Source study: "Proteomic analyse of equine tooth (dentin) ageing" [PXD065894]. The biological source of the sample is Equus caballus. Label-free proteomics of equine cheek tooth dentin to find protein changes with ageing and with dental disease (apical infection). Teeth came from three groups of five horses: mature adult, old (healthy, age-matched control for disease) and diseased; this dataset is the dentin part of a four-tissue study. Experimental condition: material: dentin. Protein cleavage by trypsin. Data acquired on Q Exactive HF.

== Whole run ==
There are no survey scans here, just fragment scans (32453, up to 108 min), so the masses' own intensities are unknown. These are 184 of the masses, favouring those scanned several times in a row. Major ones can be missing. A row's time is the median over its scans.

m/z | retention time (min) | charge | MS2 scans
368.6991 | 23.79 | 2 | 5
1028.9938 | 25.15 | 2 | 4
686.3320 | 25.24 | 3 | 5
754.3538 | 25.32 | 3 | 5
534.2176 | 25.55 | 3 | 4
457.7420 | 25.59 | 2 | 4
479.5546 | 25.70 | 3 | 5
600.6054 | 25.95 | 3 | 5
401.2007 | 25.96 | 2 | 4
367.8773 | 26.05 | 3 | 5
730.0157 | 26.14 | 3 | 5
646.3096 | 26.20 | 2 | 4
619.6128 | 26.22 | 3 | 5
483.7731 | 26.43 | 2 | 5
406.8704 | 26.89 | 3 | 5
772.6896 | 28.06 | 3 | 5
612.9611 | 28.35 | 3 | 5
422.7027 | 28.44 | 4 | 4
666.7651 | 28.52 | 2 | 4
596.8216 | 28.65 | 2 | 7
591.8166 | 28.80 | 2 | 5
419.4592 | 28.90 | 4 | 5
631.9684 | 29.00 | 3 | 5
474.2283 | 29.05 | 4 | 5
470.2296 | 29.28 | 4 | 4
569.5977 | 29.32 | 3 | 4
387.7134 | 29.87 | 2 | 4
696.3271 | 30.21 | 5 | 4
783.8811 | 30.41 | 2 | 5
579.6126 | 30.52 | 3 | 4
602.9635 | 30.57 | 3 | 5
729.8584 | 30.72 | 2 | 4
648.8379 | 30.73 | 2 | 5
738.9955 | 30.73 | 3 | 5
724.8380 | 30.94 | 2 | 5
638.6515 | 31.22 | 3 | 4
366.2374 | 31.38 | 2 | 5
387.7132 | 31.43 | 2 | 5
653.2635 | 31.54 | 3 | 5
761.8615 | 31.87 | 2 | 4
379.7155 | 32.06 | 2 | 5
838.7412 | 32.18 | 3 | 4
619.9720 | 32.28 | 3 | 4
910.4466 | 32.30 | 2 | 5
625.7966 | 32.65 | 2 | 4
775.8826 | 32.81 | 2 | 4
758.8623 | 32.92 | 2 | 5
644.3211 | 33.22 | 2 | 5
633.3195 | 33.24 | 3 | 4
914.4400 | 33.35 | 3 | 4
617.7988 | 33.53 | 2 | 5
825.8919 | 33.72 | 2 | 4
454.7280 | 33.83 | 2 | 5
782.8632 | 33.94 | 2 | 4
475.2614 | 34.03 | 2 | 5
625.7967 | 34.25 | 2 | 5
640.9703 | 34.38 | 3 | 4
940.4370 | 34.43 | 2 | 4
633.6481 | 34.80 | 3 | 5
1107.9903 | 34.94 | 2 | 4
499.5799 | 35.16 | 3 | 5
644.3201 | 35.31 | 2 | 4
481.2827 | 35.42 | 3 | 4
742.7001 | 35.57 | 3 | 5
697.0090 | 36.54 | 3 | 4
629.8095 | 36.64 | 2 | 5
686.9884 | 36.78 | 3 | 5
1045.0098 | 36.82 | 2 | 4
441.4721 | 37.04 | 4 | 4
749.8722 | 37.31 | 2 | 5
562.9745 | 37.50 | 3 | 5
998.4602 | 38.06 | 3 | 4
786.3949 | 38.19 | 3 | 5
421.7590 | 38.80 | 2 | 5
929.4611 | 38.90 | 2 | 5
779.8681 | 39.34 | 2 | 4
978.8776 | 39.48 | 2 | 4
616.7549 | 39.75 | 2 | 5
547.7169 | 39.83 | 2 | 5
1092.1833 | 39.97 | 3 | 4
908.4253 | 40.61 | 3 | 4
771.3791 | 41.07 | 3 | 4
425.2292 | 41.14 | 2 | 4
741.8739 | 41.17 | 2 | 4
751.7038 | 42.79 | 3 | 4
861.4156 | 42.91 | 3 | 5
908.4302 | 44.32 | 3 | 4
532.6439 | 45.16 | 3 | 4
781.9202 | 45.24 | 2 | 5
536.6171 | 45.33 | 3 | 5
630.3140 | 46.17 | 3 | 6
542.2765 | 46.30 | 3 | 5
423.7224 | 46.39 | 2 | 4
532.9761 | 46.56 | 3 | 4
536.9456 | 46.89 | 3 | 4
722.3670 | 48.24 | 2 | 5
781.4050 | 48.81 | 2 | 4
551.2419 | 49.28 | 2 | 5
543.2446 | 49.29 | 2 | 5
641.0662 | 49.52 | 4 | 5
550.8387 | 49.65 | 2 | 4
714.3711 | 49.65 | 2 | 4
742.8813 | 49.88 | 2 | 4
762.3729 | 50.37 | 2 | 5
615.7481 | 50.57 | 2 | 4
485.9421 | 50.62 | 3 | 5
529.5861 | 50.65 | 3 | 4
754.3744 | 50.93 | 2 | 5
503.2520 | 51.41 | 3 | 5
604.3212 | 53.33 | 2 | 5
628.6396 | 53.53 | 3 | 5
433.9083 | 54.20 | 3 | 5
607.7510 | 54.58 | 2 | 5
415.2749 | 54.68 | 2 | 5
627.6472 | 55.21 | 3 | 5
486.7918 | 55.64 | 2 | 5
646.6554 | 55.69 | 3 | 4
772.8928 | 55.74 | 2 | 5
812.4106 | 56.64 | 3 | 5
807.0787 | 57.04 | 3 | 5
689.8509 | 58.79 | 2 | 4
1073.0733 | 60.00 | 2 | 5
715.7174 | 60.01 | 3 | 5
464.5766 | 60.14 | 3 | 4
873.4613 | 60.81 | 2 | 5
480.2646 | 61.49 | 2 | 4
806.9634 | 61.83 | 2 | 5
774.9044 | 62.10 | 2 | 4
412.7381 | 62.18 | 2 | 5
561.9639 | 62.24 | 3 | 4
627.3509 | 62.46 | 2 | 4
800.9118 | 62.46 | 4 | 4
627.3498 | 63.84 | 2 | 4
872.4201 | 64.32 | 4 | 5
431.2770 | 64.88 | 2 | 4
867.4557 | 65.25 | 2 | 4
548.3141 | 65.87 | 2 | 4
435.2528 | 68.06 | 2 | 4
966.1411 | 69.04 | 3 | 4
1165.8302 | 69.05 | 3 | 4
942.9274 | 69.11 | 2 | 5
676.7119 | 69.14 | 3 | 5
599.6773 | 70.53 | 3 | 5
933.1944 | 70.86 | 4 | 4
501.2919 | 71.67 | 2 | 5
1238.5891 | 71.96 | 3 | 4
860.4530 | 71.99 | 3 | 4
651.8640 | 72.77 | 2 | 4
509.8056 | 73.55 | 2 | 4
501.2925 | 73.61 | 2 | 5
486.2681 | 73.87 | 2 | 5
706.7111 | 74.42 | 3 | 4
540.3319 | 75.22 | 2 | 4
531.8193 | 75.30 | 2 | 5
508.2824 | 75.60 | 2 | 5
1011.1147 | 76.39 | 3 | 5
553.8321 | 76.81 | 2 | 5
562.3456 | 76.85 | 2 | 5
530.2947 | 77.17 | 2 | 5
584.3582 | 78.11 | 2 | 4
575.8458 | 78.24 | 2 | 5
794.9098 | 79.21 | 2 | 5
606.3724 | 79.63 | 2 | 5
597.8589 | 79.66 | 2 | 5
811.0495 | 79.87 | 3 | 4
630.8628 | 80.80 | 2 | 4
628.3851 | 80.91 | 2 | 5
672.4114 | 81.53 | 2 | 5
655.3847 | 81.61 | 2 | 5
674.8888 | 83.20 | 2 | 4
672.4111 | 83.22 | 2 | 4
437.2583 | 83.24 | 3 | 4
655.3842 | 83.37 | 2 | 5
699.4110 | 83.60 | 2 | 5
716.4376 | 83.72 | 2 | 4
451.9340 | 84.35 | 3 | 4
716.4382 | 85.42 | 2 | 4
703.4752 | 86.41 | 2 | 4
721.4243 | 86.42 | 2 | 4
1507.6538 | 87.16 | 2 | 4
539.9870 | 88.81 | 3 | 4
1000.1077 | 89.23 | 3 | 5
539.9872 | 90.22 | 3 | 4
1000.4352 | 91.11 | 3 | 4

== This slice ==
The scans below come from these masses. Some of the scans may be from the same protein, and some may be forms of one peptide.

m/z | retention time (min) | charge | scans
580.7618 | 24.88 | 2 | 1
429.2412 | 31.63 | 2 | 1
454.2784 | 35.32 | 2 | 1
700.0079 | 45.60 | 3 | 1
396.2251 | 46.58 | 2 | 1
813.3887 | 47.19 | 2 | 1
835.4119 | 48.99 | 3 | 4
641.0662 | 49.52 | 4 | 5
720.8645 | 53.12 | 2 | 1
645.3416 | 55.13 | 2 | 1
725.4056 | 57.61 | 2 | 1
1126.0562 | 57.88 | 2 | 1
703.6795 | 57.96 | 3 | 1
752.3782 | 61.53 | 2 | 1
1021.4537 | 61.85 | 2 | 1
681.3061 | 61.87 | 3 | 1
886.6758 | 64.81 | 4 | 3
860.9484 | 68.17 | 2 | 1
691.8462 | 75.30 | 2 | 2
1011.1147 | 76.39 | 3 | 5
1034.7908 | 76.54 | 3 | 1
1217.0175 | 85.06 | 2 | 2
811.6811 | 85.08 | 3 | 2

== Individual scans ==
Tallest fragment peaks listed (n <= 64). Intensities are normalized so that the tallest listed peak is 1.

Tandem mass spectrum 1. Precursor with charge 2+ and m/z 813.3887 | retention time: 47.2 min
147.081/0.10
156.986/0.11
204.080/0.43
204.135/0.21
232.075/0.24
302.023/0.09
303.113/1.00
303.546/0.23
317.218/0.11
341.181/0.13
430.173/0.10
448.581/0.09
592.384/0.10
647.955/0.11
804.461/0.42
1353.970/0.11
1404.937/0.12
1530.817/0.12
Peak labels: y2 at 204.135 | y3 at 317.218 | y5 at 592.384 | y7 at 804.461 | b2 at 232.075 | b3 at 303.113 | a2 at 204.080 | internal PDK at 341.181
Peptide candidates:
* C[Carbamidomethyl]AAFQEDPDKFLGK [90%]
Protein: Albumin (ALB, P35747)

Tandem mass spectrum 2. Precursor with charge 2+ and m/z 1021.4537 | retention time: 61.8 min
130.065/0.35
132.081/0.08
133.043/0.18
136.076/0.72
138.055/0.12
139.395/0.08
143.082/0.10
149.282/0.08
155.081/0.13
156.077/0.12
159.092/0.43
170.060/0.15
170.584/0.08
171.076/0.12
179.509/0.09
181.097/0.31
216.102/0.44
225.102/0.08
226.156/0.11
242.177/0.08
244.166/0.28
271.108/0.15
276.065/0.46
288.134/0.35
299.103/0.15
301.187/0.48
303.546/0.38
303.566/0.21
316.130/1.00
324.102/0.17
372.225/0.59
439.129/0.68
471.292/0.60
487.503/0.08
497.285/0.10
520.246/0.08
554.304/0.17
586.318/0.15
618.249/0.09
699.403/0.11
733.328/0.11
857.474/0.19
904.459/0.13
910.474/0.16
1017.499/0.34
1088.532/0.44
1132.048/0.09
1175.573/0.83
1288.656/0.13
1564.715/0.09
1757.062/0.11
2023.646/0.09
Peak labels: y2 at 244.166 | y3 at 301.187 | y4 at 372.225 | y5 at 471.292 | y6 at 586.318 | y7 at 699.403 | y9 at 857.474 | y10 at 1017.499 | y11 at 1088.532 | y12 at 1175.573 | y13 at 1288.656 | b2 at 316.130 | y2-H2O at 226.156 | a2 at 288.134 | internal GP at 155.081 | internal C[Carbamidomethyl]D at 276.065 | internal YC[Carbamidomethyl] at 324.102 | internal YC[Carbamidomethyl]D at 439.129 | Imm-C(cam) at 133.043 | Imm-Y at 136.076 | Imm-W at 159.092
Peptide candidates:
* WEYC[Carbamidomethyl]DISAC[Carbamidomethyl]SALDVAGPK [99%]
Protein: Factor VII-activating protease (HABP2, A0A5F5PJC3)

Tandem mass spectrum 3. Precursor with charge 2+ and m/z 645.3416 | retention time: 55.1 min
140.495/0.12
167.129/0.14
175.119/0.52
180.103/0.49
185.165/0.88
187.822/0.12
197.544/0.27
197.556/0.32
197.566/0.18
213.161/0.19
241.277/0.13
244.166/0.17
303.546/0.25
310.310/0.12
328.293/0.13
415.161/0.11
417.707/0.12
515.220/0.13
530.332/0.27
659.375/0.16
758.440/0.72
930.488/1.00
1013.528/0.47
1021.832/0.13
Peak labels: y1 at 175.119 | y4 at 530.332 | y5 at 659.375 | y6 at 758.440 | y8 at 930.488 | b2 at 213.161 | y9-CH4SO at 1013.528 | a2 at 185.165
Peptide candidates:
* VLM[Oxidation]GDVEELIR [99%]
Protein: Carboxypeptidase B2 (CPB2, A0A5F5PLV2)

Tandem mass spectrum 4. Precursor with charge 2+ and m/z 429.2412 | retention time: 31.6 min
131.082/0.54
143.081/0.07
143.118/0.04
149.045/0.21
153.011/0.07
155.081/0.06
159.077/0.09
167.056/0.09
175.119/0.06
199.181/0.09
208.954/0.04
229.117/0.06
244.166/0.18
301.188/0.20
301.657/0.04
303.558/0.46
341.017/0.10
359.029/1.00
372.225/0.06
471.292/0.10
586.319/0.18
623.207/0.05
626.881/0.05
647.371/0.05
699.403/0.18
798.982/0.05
Against scan 2, this peptide measures about 1184.43 Da lighter. Recurring here: scan 2's y2, y3, y4, y5, y6 and y7.
Peak labels: y2 at 244.166 | y3 at 301.188 | y4 at 372.225 | y5 at 471.292 | y6 at 586.319 | y7 at 699.403 | b2 at 159.077 | a2 at 131.082
Peptide candidates:
* SALDVAGPK [99%]
Protein: Factor VII-activating protease (HABP2, A0A5F5PJC3)

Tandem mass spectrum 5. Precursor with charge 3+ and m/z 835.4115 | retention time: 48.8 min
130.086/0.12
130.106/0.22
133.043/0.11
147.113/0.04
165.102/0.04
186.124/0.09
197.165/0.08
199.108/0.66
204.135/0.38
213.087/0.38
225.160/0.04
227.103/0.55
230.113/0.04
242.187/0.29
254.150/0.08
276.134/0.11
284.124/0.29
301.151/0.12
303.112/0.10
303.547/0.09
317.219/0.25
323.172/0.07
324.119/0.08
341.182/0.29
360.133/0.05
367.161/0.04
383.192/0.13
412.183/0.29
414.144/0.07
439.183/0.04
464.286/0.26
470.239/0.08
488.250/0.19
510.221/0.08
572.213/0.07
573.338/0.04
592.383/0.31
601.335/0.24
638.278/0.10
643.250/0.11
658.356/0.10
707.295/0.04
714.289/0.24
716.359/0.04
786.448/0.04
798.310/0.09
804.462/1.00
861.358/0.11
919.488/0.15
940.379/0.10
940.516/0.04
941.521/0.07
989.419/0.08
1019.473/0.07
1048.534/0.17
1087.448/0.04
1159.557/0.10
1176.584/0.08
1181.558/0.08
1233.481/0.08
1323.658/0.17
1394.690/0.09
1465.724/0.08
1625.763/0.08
Against scan 1, the neutral mass is about 878.45 Da heavier. The peaks in common include that scan's y2, y3, y5 and y7. Moved by the same mass: that scan's b3 to 1181.558 (b11 here).
Peak labels: y1 at 147.113 | y2 at 204.135 | y3 at 317.219 | y4 at 464.286 | y5 at 592.383 | y7 at 804.462 | y8 at 919.488 | y9 at 1048.534 | y10 at 1176.584 | y11 at 1323.658 | y12 at 1394.690 | y13 at 1465.724 | y14 at 1625.763 | b2 at 242.187 | b11 at 1181.558 | y1-NH3 at 130.086 | y2-H2O at 186.124 | y7-H2O at 786.448 | y10-NH3 at 1159.557 | b2-NH3 at 225.160 | internal PDA at 284.124 | internal C[Carbamidomethyl]AA at 303.112 | internal PDK at 341.182 | internal AQC[Carbamidomethyl] at 360.133 | internal PDAQ at 412.183 | internal PEPD at 439.183 | internal PDKF at 488.250 | internal PEPDA at 510.221 | internal PDAQC[Carbamidomethyl] at 572.213 | internal PDKFL at 601.335 | internal PEPDAQ at 638.278 | internal PDAQC[Carbamidomethyl]A at 643.250 | internal PDKFLG at 658.356 | Imm-C(cam) at 133.043
Peptide candidates:
* LKPEPDAQC[Carbamidomethyl]AAFQEDPDKFLGK [99%]
Protein: Albumin (ALB, P35747)

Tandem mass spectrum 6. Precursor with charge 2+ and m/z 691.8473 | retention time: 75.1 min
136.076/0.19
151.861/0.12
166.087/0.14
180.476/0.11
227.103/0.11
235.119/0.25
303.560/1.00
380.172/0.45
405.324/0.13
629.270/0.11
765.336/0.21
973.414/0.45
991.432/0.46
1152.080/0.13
Peak labels: y1 at 166.087 | b2 at 235.119 | b6 at 765.336 | b8 at 991.432 | b3-H2O at 380.172 | b8-H2O at 973.414 | internal PE at 227.103 | Imm-Y at 136.076
Peptide candidates:
* HPYFYGPELLF [90%]
Protein: Albumin (ALB, P35747)

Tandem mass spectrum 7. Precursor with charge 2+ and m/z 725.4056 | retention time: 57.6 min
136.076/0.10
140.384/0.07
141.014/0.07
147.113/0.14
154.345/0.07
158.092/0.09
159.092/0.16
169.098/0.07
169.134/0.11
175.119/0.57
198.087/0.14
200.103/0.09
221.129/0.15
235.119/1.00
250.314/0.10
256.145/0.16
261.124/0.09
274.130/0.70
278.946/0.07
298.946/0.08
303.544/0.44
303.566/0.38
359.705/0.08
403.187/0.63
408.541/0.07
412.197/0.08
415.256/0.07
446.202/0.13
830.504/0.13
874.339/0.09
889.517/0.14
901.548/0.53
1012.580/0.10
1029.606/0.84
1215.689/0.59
Peak labels: y1 at 175.119 | y7 at 830.504 | y8 at 901.548 | y9 at 1029.606 | y10 at 1215.689 | b2 at 235.119 | y1-NH3 at 158.092 | y9-NH3 at 1012.580 | b3-H2O at 403.187 | internal QA at 200.103 | internal PWQ at 412.197 | Imm-W at 159.092
Peptide candidates:
* HPWQASLQTLLR [90%]
Protein: Factor VII-activating protease (HABP2, A0A5F5PJC3)

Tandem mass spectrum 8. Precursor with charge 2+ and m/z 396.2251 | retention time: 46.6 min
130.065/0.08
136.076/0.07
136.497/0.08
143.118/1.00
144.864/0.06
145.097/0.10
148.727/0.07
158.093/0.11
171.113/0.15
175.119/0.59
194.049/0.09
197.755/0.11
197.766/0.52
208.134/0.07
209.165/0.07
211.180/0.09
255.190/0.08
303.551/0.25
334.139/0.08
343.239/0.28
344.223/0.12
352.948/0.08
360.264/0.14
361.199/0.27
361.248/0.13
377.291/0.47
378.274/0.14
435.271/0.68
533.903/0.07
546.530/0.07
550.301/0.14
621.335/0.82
Peak labels: y1 at 175.119 | y3 at 435.271 | y4 at 550.301 | y5 at 621.335 | b2 at 171.113 | y1-NH3 at 158.093 | a2 at 143.118 | internal ADF at 334.139
Peptide candidates:
* AVADFLR [70%]
Protein: Carboxypeptidase B2 (CPB2, A0A5F5PLV2), if the peptide is right

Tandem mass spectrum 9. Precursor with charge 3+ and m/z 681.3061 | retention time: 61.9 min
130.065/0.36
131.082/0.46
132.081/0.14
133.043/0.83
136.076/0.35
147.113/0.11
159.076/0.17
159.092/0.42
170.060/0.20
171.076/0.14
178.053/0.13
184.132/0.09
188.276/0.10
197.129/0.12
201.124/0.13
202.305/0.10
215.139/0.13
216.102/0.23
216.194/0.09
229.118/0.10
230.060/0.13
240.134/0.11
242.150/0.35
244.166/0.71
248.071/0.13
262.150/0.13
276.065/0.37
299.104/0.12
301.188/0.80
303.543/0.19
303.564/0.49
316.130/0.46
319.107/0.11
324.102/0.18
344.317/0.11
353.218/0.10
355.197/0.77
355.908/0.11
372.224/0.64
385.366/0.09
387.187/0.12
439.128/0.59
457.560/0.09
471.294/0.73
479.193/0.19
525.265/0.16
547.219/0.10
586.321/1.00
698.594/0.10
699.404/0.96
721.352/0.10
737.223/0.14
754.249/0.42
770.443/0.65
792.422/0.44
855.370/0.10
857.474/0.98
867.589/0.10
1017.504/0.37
The same neutral mass as scan 2, in a different charge state and at about the same time. The peaks in common include scan 2's y2, y3, y4, y5, y6, y7, y9 and y10.
Peak labels: y1 at 147.113 | y2 at 244.166 | y3 at 301.188 | y4 at 372.224 | y5 at 471.294 | y6 at 586.321 | y7 at 699.404 | y8 at 770.443 | y9 at 857.474 | y10 at 1017.504 | b2 at 316.130 | b3 at 479.193 | b5 at 754.249 | y4-NH3 at 355.197 | internal SA-CO at 131.082 | internal SA at 159.076 | internal IS at 201.124 | internal DI at 229.118 | internal C[Carbamidomethyl]S-H2O at 230.060 | internal C[Carbamidomethyl]S at 248.071 | internal C[Carbamidomethyl]D at 276.065 | internal SAC[Carbamidomethyl] at 319.107 | internal YC[Carbamidomethyl] at 324.102 | internal DISA at 387.187 | internal YC[Carbamidomethyl]D at 439.128 | Imm-C(cam) at 133.043 | Imm-Y at 136.076 | Imm-W at 159.092
Peptide candidates:
* WEYC[Carbamidomethyl]DISAC[Carbamidomethyl]SALDVAGPK [99%]
Protein: Factor VII-activating protease (HABP2, A0A5F5PJC3)

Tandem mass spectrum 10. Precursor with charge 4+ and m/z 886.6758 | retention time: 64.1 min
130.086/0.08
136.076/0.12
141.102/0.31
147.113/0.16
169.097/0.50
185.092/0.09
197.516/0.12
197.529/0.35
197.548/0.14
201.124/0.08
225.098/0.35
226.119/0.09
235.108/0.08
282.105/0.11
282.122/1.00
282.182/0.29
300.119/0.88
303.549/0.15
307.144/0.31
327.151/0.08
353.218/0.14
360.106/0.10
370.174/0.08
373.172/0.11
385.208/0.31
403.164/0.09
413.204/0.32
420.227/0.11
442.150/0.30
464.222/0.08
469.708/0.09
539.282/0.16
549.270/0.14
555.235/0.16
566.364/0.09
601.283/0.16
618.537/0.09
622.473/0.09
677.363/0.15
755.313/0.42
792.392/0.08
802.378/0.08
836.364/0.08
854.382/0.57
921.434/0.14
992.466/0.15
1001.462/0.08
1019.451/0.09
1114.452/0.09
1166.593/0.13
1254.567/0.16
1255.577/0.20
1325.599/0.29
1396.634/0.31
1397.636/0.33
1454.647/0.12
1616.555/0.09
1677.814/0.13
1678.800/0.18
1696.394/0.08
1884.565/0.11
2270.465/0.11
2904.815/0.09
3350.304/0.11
Peak labels: y1 at 147.113 | y2 at 307.144 | y3 at 420.227 | y4 at 549.270 | y5 at 677.363 | y6 at 792.392 | y7 at 921.434 | y8 at 992.466 | y10 at 1254.567 | y11 at 1325.599 | y12 at 1396.634 | y15 at 1677.814 | b2 at 282.122 | b3 at 442.150 | b4 at 555.235 | b6 at 755.313 | b7 at 854.382 | b12 at 1454.647 | b22^3 at 802.378 | y1-NH3 at 130.086 | b7-H2O at 836.364 | internal PA-CO at 141.102 | internal PA at 169.097 | internal PS at 185.092 | internal LPA at 282.182 | internal PSD at 300.119 | internal PALA at 353.218 | internal EDD at 360.106 | internal KED at 373.172 | internal EIC[Carbamidomethyl] at 403.164 | internal DLPS at 413.204 | internal PALAAD at 539.282 | y10 iso1 at 1255.577 | y12 iso1 at 1397.636
Peptide candidates:
* [Carbamidomethyl]-SHC[Carbamidomethyl]IAEVKEDDLPSDLPALAADFAEDKEIC[Carbamidomethyl]K [65%]
* SH[Carbamidomethyl]C[Carbamidomethyl]IAEVKEDDLPSDLPALAADFAEDKEIC[Carbamidomethyl]K [10%]
Too few site-determining ions to place the modification firmly.
Protein: Albumin (ALB, P35747), if the peptide is right

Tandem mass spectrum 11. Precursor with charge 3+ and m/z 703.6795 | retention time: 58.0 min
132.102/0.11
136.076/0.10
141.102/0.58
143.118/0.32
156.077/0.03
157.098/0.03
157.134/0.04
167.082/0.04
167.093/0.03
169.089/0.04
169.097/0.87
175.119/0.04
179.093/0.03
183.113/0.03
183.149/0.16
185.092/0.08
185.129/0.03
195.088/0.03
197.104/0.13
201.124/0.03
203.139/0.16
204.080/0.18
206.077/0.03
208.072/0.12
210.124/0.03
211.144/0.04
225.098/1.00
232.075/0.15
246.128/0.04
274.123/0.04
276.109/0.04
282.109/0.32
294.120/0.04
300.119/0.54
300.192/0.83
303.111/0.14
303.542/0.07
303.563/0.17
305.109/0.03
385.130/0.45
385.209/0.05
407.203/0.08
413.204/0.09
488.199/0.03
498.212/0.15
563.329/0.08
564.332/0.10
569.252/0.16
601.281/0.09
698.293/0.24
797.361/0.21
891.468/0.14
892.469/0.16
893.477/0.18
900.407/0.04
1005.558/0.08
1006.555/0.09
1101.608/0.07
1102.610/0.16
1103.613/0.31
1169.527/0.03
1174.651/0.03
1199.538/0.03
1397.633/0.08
Peak labels: y1 at 132.102 | y2 at 203.139 | y3 at 300.192 | b2 at 225.098 | b3 at 385.130 | b4 at 498.212 | b5 at 569.252 | b6 at 698.293 | b7 at 797.361 | b10 at 1169.527 | b12 at 1397.633 | y2-H2O at 185.129 | a2 at 197.104 | internal PSD-H2O at 282.109 | internal PSD at 300.119 | internal DLPS at 413.204 | internal KEDD at 488.199
Peptide candidates:
* SHC[Carbamidomethyl]IAEVKEDDLPSDLPAL [99%]
Protein: Albumin (ALB, P35747)

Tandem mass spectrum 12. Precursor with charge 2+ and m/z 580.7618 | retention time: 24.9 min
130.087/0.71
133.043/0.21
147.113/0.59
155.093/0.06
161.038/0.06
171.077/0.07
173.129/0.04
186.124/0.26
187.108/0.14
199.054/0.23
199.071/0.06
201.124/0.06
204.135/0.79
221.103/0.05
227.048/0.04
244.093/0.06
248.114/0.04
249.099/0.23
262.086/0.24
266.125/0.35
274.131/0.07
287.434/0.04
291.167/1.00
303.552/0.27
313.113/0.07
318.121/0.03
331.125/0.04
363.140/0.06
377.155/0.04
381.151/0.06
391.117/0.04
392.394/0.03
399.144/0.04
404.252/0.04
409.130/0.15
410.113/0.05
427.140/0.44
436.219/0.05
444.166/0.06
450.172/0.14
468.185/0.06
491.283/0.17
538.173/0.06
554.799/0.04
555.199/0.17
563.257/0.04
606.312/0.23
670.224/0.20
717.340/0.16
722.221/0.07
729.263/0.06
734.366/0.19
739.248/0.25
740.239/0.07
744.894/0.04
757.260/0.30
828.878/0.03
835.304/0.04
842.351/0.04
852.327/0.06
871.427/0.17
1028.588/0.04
Peak labels: y1 at 147.113 | y2 at 204.135 | y3 at 291.167 | y4 at 404.252 | y5 at 491.283 | y6 at 606.312 | y7 at 734.366 | y8 at 871.427 | y8^2 at 436.219 | b3 at 427.140 | b4 at 555.199 | b5 at 670.224 | b6 at 757.260 | y1-NH3 at 130.087 | y2-H2O at 186.124 | y2-NH3 at 187.108 | y7-NH3 at 717.340 | b3-H2O at 409.130 | b4-NH3 at 538.173 | b6-H2O at 739.248 | b6-NH3 at 740.239 | b7-H2O at 852.327 | a1 at 133.043 | a2 at 262.086 | a3 at 399.144 | a6 at 729.263 | internal SI-CO at 173.129 | internal SI at 201.124 | internal QD at 244.093 | internal HQ at 266.125 | internal QDS-H2O at 313.113 | internal QDS at 331.125 | internal HQD at 381.151 | internal HQDS at 468.185
Peptide candidates:
* C[Carbamidomethyl]EHQDSISGK [90%]
Protein: Albumin (ALB, P35747)

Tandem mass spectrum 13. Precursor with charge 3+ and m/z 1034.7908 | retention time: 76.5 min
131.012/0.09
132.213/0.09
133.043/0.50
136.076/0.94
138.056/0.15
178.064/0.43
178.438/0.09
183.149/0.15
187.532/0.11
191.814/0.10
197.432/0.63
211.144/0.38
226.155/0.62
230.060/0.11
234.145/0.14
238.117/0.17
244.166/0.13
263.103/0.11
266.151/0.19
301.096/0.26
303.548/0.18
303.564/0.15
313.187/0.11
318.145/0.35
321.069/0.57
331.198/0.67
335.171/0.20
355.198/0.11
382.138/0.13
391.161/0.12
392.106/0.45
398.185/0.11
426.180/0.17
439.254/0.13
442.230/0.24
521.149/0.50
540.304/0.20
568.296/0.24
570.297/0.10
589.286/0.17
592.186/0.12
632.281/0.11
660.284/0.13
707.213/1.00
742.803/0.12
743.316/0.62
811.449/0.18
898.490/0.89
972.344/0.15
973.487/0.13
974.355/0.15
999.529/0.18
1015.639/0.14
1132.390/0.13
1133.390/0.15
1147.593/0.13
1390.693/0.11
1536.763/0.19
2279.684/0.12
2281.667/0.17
Peak labels: y2 at 234.145 | y3 at 331.198 | y5 at 589.286 | y8 at 898.490 | y9 at 999.529 | y13 at 1536.763 | b2 at 321.069 | b3 at 392.106 | b4 at 521.149 | b5 at 592.186 | b6 at 707.213 | b10 at 1132.390 | y3-H2O at 313.187 | y4-H2O at 442.230 | a1 at 133.043 | internal PL-CO at 183.149 | internal PL at 211.144 | internal PK at 226.155 | internal FD at 263.103 | internal PPA at 266.151 | internal EPK at 355.198 | internal FDQ at 391.161 | internal PPAC[Carbamidomethyl] at 426.180 | internal PLVE at 439.254 | internal PLVEE at 568.296 | internal PPAC[Carbamidomethyl]YA at 660.284 | Imm-Y at 136.076 | b10 iso1 at 1133.390
Peptide candidates:
* C[Carbamidomethyl]C[Carbamidomethyl]AEADPPAC[Carbamidomethyl]YATVFDQFTPLVEEPKS [99%]
Protein: a variant or close relative of Albumin (ALB, P35747)

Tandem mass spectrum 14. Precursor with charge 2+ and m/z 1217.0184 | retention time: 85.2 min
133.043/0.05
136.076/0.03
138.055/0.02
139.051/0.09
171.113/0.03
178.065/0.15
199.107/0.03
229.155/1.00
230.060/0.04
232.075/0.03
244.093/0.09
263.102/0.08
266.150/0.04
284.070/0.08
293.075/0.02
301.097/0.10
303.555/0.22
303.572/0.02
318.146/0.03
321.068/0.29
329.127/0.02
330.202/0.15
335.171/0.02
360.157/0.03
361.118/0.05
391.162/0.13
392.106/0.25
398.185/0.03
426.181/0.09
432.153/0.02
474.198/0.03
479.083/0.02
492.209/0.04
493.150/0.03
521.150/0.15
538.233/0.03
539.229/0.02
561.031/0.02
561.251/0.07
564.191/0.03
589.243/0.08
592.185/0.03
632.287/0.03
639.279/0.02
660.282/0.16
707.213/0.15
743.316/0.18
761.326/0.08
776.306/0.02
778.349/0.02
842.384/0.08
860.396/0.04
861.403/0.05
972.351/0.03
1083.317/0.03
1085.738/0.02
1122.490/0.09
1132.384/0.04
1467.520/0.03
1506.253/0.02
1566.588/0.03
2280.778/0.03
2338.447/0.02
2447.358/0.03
Relative to scan 13, the neutral mass is about 669.33 Da lighter. Shared peaks include that scan's b2, b3, b4, b5, b6 and b10. Shifted by that mass: scan 13's y8 to 229.155 (y2 here), y9 to 330.202 (y3 here).
Peak labels: y2 at 229.155 | y3 at 330.202 | b2 at 321.068 | b3 at 392.106 | b4 at 521.150 | b5 at 592.185 | b6 at 707.213 | b9 at 972.351 | b10 at 1132.384 | b13 at 1467.520 | b14 at 1566.588 | a1 at 133.043 | a2 at 293.075 | a4 at 493.150 | a5 at 564.191 | internal TP-CO at 171.113 | internal TP at 199.107 | internal C[Carbamidomethyl]A at 232.075 | internal DQ at 244.093 | internal FD at 263.102 | internal PPA at 266.150 | internal PAC[Carbamidomethyl] at 329.127 | internal C[Carbamidomethyl]AE at 361.118 | internal FDQ at 391.162 | internal PPAC[Carbamidomethyl] at 426.181 | internal C[Carbamidomethyl]AEA at 432.153 | internal DQFT at 492.209 | internal FDQF at 538.233 | internal PPAC[Carbamidomethyl]Y at 589.243 | internal PPAC[Carbamidomethyl]YA at 660.282 | Imm-Y at 136.076
Peptide candidates:
* C[Carbamidomethyl]C[Carbamidomethyl]AEADPPAC[Carbamidomethyl]YATVFDQFTPL [99%]
Protein: a variant or close relative of Albumin (ALB, P35747)

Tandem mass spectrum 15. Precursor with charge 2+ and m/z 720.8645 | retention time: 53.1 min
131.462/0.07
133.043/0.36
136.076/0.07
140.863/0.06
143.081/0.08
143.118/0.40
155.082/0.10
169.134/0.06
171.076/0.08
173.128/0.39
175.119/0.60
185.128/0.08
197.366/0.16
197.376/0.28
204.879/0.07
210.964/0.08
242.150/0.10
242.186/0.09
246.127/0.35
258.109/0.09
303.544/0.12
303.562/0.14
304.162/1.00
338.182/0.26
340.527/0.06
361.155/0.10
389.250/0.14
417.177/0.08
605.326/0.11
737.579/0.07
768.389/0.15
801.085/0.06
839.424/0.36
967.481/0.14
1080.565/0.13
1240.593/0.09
Peak labels: y1 at 175.119 | y3 at 389.250 | y5 at 605.326 | y6 at 768.389 | y7 at 839.424 | y8 at 967.481 | y9 at 1080.565 | y10 at 1240.593 | b3 at 361.155 | a2 at 173.128 | Imm-C(cam) at 133.043 | Imm-Y at 136.076
Peptide candidates:
* TVC[Carbamidomethyl]LQAYTDLTR [99%]
Protein: Pentraxin family member (CRP, F6PZG1)

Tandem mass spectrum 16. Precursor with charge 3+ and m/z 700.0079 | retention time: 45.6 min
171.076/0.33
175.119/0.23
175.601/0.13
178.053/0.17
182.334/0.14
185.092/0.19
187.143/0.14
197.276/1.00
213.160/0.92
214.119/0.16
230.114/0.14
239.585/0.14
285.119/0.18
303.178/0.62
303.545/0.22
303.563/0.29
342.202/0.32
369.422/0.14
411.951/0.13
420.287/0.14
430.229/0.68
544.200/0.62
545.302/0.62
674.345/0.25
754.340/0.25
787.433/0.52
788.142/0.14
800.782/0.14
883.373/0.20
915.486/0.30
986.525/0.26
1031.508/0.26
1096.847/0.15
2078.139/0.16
Peak labels: y1 at 175.119 | y2 at 303.178 | y4 at 545.302 | y5 at 674.345 | y6 at 787.433 | y7 at 915.486 | y8 at 986.525 | b4 at 544.200 | b6 at 754.340 | b7 at 883.373
Peptide candidates:
* M[Oxidation]VHC[Carbamidomethyl]PIETQAQLELEQR [98%]
Protein: Retinoic acid receptor responder protein 2 (RARRES2, F7C5F1)

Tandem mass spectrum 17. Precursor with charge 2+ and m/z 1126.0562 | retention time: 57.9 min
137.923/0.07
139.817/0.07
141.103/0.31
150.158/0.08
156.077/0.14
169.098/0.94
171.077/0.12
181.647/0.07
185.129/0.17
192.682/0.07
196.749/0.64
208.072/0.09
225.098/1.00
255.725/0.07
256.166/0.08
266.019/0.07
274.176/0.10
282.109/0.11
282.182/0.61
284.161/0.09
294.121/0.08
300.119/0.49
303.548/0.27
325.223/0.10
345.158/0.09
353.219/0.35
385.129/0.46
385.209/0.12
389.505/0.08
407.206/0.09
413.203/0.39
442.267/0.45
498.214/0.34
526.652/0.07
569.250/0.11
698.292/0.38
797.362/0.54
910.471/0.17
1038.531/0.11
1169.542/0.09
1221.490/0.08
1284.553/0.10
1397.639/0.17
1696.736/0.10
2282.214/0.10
Against scan 11, this peptide measures about 142.08 Da heavier. Shared peaks include scan 11's b2, b3, b4, b5, b6, b7 and b12. Shifted by that mass: scan 11's y1 to 274.176 (y3 here), y3 to 442.267 (y5 here).
Peak labels: y3 at 274.176 | y5 at 442.267 | b2 at 225.098 | b3 at 385.129 | b4 at 498.214 | b5 at 569.250 | b6 at 698.292 | b7 at 797.362 | b11 at 1284.553 | b12 at 1397.639 | b15 at 1696.736 | y3-H2O at 256.166 | internal PSD-H2O at 282.109 | internal LPA at 282.182 | internal PSD at 300.119 | internal C[Carbamidomethyl]IA at 345.158 | internal PALA at 353.219 | internal DLPS at 413.203
Peptide candidates:
* SHC[Carbamidomethyl]IAEVKEDDLPSDLPALAA [99%]
Protein: Albumin (ALB, P35747)

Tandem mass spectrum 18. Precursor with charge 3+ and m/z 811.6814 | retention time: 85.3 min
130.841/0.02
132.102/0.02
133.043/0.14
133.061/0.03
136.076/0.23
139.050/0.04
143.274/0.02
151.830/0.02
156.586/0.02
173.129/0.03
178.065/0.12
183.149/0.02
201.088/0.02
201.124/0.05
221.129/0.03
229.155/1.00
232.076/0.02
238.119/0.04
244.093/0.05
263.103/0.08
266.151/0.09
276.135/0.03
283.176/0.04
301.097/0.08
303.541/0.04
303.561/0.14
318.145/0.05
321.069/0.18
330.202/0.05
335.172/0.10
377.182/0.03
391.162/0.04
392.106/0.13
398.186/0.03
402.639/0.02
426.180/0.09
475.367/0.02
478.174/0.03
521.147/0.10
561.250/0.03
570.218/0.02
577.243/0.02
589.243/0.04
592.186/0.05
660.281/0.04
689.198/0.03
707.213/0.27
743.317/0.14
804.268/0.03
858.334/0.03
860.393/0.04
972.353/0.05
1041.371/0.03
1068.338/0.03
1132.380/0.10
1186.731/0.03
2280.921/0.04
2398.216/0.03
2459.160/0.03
Same neutral mass as scan 14, in a different charge state and at about the same time. Shared peaks include scan 14's b3, b4, b5, b6, b9, b10, y2 and y3.
Peak labels: y1 at 132.102 | y2 at 229.155 | y3 at 330.202 | b2 at 321.069 | b3 at 392.106 | b4 at 521.147 | b5 at 592.186 | b6 at 707.213 | b7 at 804.268 | b9 at 972.353 | b10 at 1132.380 | b6-H2O at 689.198 | a1 at 133.043 | internal TV-CO at 173.129 | internal AE at 201.088 | internal TV at 201.124 | internal C[Carbamidomethyl]A at 232.076 | internal DQ at 244.093 | internal FD at 263.103 | internal PPA at 266.151 | internal QF at 276.135 | internal QFT at 377.182 | internal FDQ at 391.162 | internal PPAC[Carbamidomethyl] at 426.180 | internal PPAC[Carbamidomethyl]Y at 589.243 | internal PPAC[Carbamidomethyl]YA at 660.281 | Imm-Y at 136.076
Peptide candidates:
* C[Carbamidomethyl]C[Carbamidomethyl]AEADPPAC[Carbamidomethyl]YATVFDQFTPL [99%]
Protein: a variant or close relative of Albumin (ALB, P35747)

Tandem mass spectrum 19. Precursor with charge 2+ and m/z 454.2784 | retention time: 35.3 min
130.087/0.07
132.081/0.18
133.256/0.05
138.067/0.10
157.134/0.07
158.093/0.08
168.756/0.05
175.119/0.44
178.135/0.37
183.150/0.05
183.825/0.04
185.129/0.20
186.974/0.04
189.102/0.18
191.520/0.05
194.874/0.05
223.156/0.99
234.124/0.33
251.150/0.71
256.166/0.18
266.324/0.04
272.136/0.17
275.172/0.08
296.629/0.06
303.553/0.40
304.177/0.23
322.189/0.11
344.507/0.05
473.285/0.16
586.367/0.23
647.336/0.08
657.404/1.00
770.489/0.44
Peak labels: y1 at 175.119 | y5 at 586.367 | y6 at 657.404 | y7 at 770.489 | b2 at 251.150 | b3 at 322.189 | y1-NH3 at 158.093 | b3-H2O at 304.177 | a2 at 223.156 | internal LA-CO at 157.134 | internal LA at 185.129
Peptide candidates:
* HLAQGLIR [95%]
Protein: DM domain-containing protein (A0A3Q2H1G8)

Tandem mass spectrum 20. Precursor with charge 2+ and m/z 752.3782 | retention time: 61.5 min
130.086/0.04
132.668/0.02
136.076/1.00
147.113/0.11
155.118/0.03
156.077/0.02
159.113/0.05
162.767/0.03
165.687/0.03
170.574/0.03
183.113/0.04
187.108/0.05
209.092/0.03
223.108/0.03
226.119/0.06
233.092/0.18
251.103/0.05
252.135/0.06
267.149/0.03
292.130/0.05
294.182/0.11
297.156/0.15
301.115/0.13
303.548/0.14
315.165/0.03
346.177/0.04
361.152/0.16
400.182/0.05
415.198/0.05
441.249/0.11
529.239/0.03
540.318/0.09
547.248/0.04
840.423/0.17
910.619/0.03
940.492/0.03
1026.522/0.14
Peak labels: y1 at 147.113 | y2 at 294.182 | y3 at 441.249 | y4 at 540.318 | y8 at 840.423 | y10 at 1026.522 | b3 at 292.130 | y1-NH3 at 130.086 | b4-H2O at 361.152 | b6-H2O at 547.248 | internal SV-CO at 159.113 | internal SV at 187.108 | internal YS-CO at 223.108 | internal YS-H2O at 233.092 | internal YS at 251.103 | internal GGAD at 301.115 | Imm-Y at 136.076
Peptide candidates:
* GAYSVSVGGADVFFK [99%]
Protein: Pentraxin family member (CRP, F6PZG1)

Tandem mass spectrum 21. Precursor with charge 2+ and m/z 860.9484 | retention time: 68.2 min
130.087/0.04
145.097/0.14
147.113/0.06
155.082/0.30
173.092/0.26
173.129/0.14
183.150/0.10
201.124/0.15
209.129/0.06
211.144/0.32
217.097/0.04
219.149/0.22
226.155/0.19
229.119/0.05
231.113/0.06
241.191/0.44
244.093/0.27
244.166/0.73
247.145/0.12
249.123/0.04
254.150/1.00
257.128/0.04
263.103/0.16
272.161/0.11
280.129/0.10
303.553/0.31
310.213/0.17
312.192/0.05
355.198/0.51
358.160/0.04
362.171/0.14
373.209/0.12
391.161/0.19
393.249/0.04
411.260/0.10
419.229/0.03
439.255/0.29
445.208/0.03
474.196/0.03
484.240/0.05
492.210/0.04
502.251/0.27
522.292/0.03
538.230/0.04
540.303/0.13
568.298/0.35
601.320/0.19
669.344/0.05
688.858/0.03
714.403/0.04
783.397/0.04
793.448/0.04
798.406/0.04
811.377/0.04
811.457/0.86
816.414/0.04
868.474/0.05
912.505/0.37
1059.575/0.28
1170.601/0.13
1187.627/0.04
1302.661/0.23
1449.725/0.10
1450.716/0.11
Peak labels: y1 at 147.113 | y2 at 244.166 | y3 at 373.209 | y4 at 502.251 | y5 at 601.320 | y6 at 714.403 | y7 at 811.457 | y8 at 912.505 | y9 at 1059.575 | y10 at 1187.627 | y11 at 1302.661 | y12 at 1449.725 | b2 at 173.092 | b3 at 272.161 | b4 at 419.229 | y1-NH3 at 130.087 | y2-H2O at 226.155 | y3-H2O at 355.198 | y4-H2O at 484.240 | y7-H2O at 793.448 | y10-NH3 at 1170.601 | y14-H2O^2 at 816.414 | b2-H2O at 155.082 | b3-H2O at 254.150 | a2 at 145.097 | internal TV-CO at 173.129 | internal PL-CO at 183.150 | internal TV at 201.124 | internal PL at 211.144 | internal VF-CO at 219.149 | internal VE at 229.119 | internal FT-H2O at 231.113 | internal DQ at 244.093 | internal VF at 247.145 | internal FT at 249.123 | internal FD at 263.103 | internal PLV at 310.213 | internal TPL at 312.192 | internal VEE at 358.160 | internal VFD at 362.171 | internal FDQ at 391.161 | internal TPLV at 411.260 | internal PLVE at 439.255 | internal DQFT at 492.210 | internal FDQF at 538.230 | internal PLVEE at 568.298
Peptide candidates:
* ATVFDQFTPLVEEPK [99%]
Protein: a variant or close relative of Albumin (ALB, P35747)

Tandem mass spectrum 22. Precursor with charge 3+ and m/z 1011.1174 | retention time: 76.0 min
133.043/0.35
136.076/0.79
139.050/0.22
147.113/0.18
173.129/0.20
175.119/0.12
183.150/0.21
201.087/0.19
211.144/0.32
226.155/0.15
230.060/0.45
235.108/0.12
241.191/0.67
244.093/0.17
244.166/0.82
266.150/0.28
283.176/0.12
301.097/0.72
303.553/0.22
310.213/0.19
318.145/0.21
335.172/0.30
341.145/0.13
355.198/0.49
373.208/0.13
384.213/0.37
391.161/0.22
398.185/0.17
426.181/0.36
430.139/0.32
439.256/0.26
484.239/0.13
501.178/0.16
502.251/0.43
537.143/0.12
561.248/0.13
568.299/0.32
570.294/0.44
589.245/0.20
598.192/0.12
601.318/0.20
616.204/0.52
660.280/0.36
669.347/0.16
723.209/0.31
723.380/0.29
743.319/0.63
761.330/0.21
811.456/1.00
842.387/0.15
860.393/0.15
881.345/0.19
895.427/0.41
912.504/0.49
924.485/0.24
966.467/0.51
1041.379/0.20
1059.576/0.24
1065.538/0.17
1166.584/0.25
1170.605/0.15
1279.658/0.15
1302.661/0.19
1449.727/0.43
Peak labels: no ion series assigned
Peptide candidates: unknown

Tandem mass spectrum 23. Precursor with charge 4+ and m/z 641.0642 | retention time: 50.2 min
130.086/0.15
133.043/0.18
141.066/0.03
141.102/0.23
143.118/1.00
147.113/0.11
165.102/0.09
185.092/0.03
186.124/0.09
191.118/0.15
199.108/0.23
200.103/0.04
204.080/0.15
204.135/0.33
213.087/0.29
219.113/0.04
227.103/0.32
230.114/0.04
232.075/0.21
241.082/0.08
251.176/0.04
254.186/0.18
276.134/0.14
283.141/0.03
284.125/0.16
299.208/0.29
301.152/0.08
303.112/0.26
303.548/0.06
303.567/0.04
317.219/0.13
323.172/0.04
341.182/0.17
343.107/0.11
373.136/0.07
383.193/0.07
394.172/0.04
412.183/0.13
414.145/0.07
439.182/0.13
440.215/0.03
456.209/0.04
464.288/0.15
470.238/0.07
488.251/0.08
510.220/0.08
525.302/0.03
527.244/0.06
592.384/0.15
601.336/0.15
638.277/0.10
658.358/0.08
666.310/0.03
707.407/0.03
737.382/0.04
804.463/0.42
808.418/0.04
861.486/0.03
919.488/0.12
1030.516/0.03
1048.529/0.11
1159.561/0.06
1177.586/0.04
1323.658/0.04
Against scan 5, this peptide measures about 57.02 Da heavier. Shared peaks include that scan's y2, y3, y4, y5, y7, y8, y9 and y11. Shifted by that mass: that scan's b2 to 299.208.
Peak labels: y1 at 147.113 | y2 at 204.135 | y3 at 317.219 | y4 at 464.288 | y5 at 592.384 | y6 at 707.407 | y7 at 804.463 | y8 at 919.488 | y9 at 1048.529 | y11 at 1323.658 | b2 at 299.208 | b4 at 525.302 | b6 at 737.382 | b7 at 808.418 | y1-NH3 at 130.086 | y2-H2O at 186.124 | y9-H2O at 1030.516 | y10-NH3 at 1159.561 | b2-H2O^2 at 141.102 | a1 at 143.118 | internal PD-CO at 185.092 | internal AF-CO at 191.118 | internal PE-CO at 199.108 | internal AQ at 200.103 | internal C[Carbamidomethyl]A-CO at 204.080 | internal PD at 213.087 | internal AF at 219.113 | internal PE at 227.103 | internal C[Carbamidomethyl]A at 232.075 | internal FQ at 276.134 | internal PDA at 284.125 | internal C[Carbamidomethyl]AA at 303.112 | internal PDK at 341.182 | internal QED at 373.136 | internal PDAQ at 412.183 | internal PEPD at 439.182 | internal DPDK at 456.209 | internal PDKF at 488.251 | internal PEPDA at 510.220 | internal PDKFL at 601.336 | internal PEPDAQ at 638.277 | internal PDKFLG at 658.358 | Imm-C(cam) at 133.043
Peptide candidates:
* [Carbamidomethyl]-LKPEPDAQC[Carbamidomethyl]AAFQEDPDKFLGK [65%]
* LK[Carbamidomethyl]PEPDAQC[Carbamidomethyl]AAFQEDPDKFLGK [10%]
Too few site-determining ions to place the modification firmly.
Protein: Albumin (ALB, P35747), if the peptide is right

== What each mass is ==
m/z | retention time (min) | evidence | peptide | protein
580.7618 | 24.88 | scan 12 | C[Carbamidomethyl]EHQDSISGK | ALB
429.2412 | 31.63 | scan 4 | SALDVAGPK | HABP2
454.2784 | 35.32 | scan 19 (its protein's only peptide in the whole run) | HLAQGLIR | DM domain-containing protein (A0A3Q2H1G8) (rests on one peptide)
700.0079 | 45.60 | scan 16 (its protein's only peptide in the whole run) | M[Oxidation]VHC[Carbamidomethyl]PIETQAQLELEQR | RARRES2 (rests on one peptide)
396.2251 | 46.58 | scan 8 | AVADFLR (uncertain) | CPB2, if the peptide is right
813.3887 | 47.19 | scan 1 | C[Carbamidomethyl]AAFQEDPDKFLGK | ALB
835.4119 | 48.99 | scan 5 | LKPEPDAQC[Carbamidomethyl]AAFQEDPDKFLGK | ALB
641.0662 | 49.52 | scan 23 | [Carbamidomethyl]-LKPEPDAQC[Carbamidomethyl]AAFQEDPDKFLGK (uncertain) | ALB, if the peptide is right
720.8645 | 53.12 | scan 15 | TVC[Carbamidomethyl]LQAYTDLTR | CRP
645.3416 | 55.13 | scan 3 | VLM[Oxidation]GDVEELIR | CPB2
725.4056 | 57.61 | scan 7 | HPWQASLQTLLR | HABP2
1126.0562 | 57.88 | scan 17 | SHC[Carbamidomethyl]IAEVKEDDLPSDLPALAA | ALB
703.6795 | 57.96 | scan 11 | SHC[Carbamidomethyl]IAEVKEDDLPSDLPAL | ALB
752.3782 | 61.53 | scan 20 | GAYSVSVGGADVFFK | CRP
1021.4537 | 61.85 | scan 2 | WEYC[Carbamidomethyl]DISAC[Carbamidomethyl]SALDVAGPK | HABP2
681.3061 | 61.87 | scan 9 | WEYC[Carbamidomethyl]DISAC[Carbamidomethyl]SALDVAGPK | HABP2
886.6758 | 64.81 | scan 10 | [Carbamidomethyl]-SHC[Carbamidomethyl]IAEVKEDDLPSDLPALAADFAEDKEIC[Carbamidomethyl]K (uncertain) | ALB, if the peptide is right
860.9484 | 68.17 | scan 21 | ATVFDQFTPLVEEPK | a variant or close relative of ALB
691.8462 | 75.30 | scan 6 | HPYFYGPELLF | ALB
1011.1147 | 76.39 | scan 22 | not assigned | -
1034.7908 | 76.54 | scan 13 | C[Carbamidomethyl]C[Carbamidomethyl]AEADPPAC[Carbamidomethyl]YATVFDQFTPLVEEPKS | a variant or close relative of ALB
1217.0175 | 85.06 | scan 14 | C[Carbamidomethyl]C[Carbamidomethyl]AEADPPAC[Carbamidomethyl]YATVFDQFTPL | a variant or close relative of ALB
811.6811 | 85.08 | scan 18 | C[Carbamidomethyl]C[Carbamidomethyl]AEADPPAC[Carbamidomethyl]YATVFDQFTPL | a variant or close relative of ALB

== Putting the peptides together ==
- Scans 1, 5, 6, 11, 12, 13, 14, 17, 18 and 21: 9 peptides of Albumin (ALB, P35747) or of its close relatives. Scans 10 and 23 may belong here too.
- Scans 2, 4, 7 and 9: 3 peptides of Factor VII-activating protease (HABP2, A0A5F5PJC3). These scans cover residues 227-244 and 284-295 of its 519 residues.
- Scans 15 and 20: 2 peptides of Pentraxin family member (CRP, F6PZG1). These scans cover residues 53-64 and 88-102 of its 223 residues.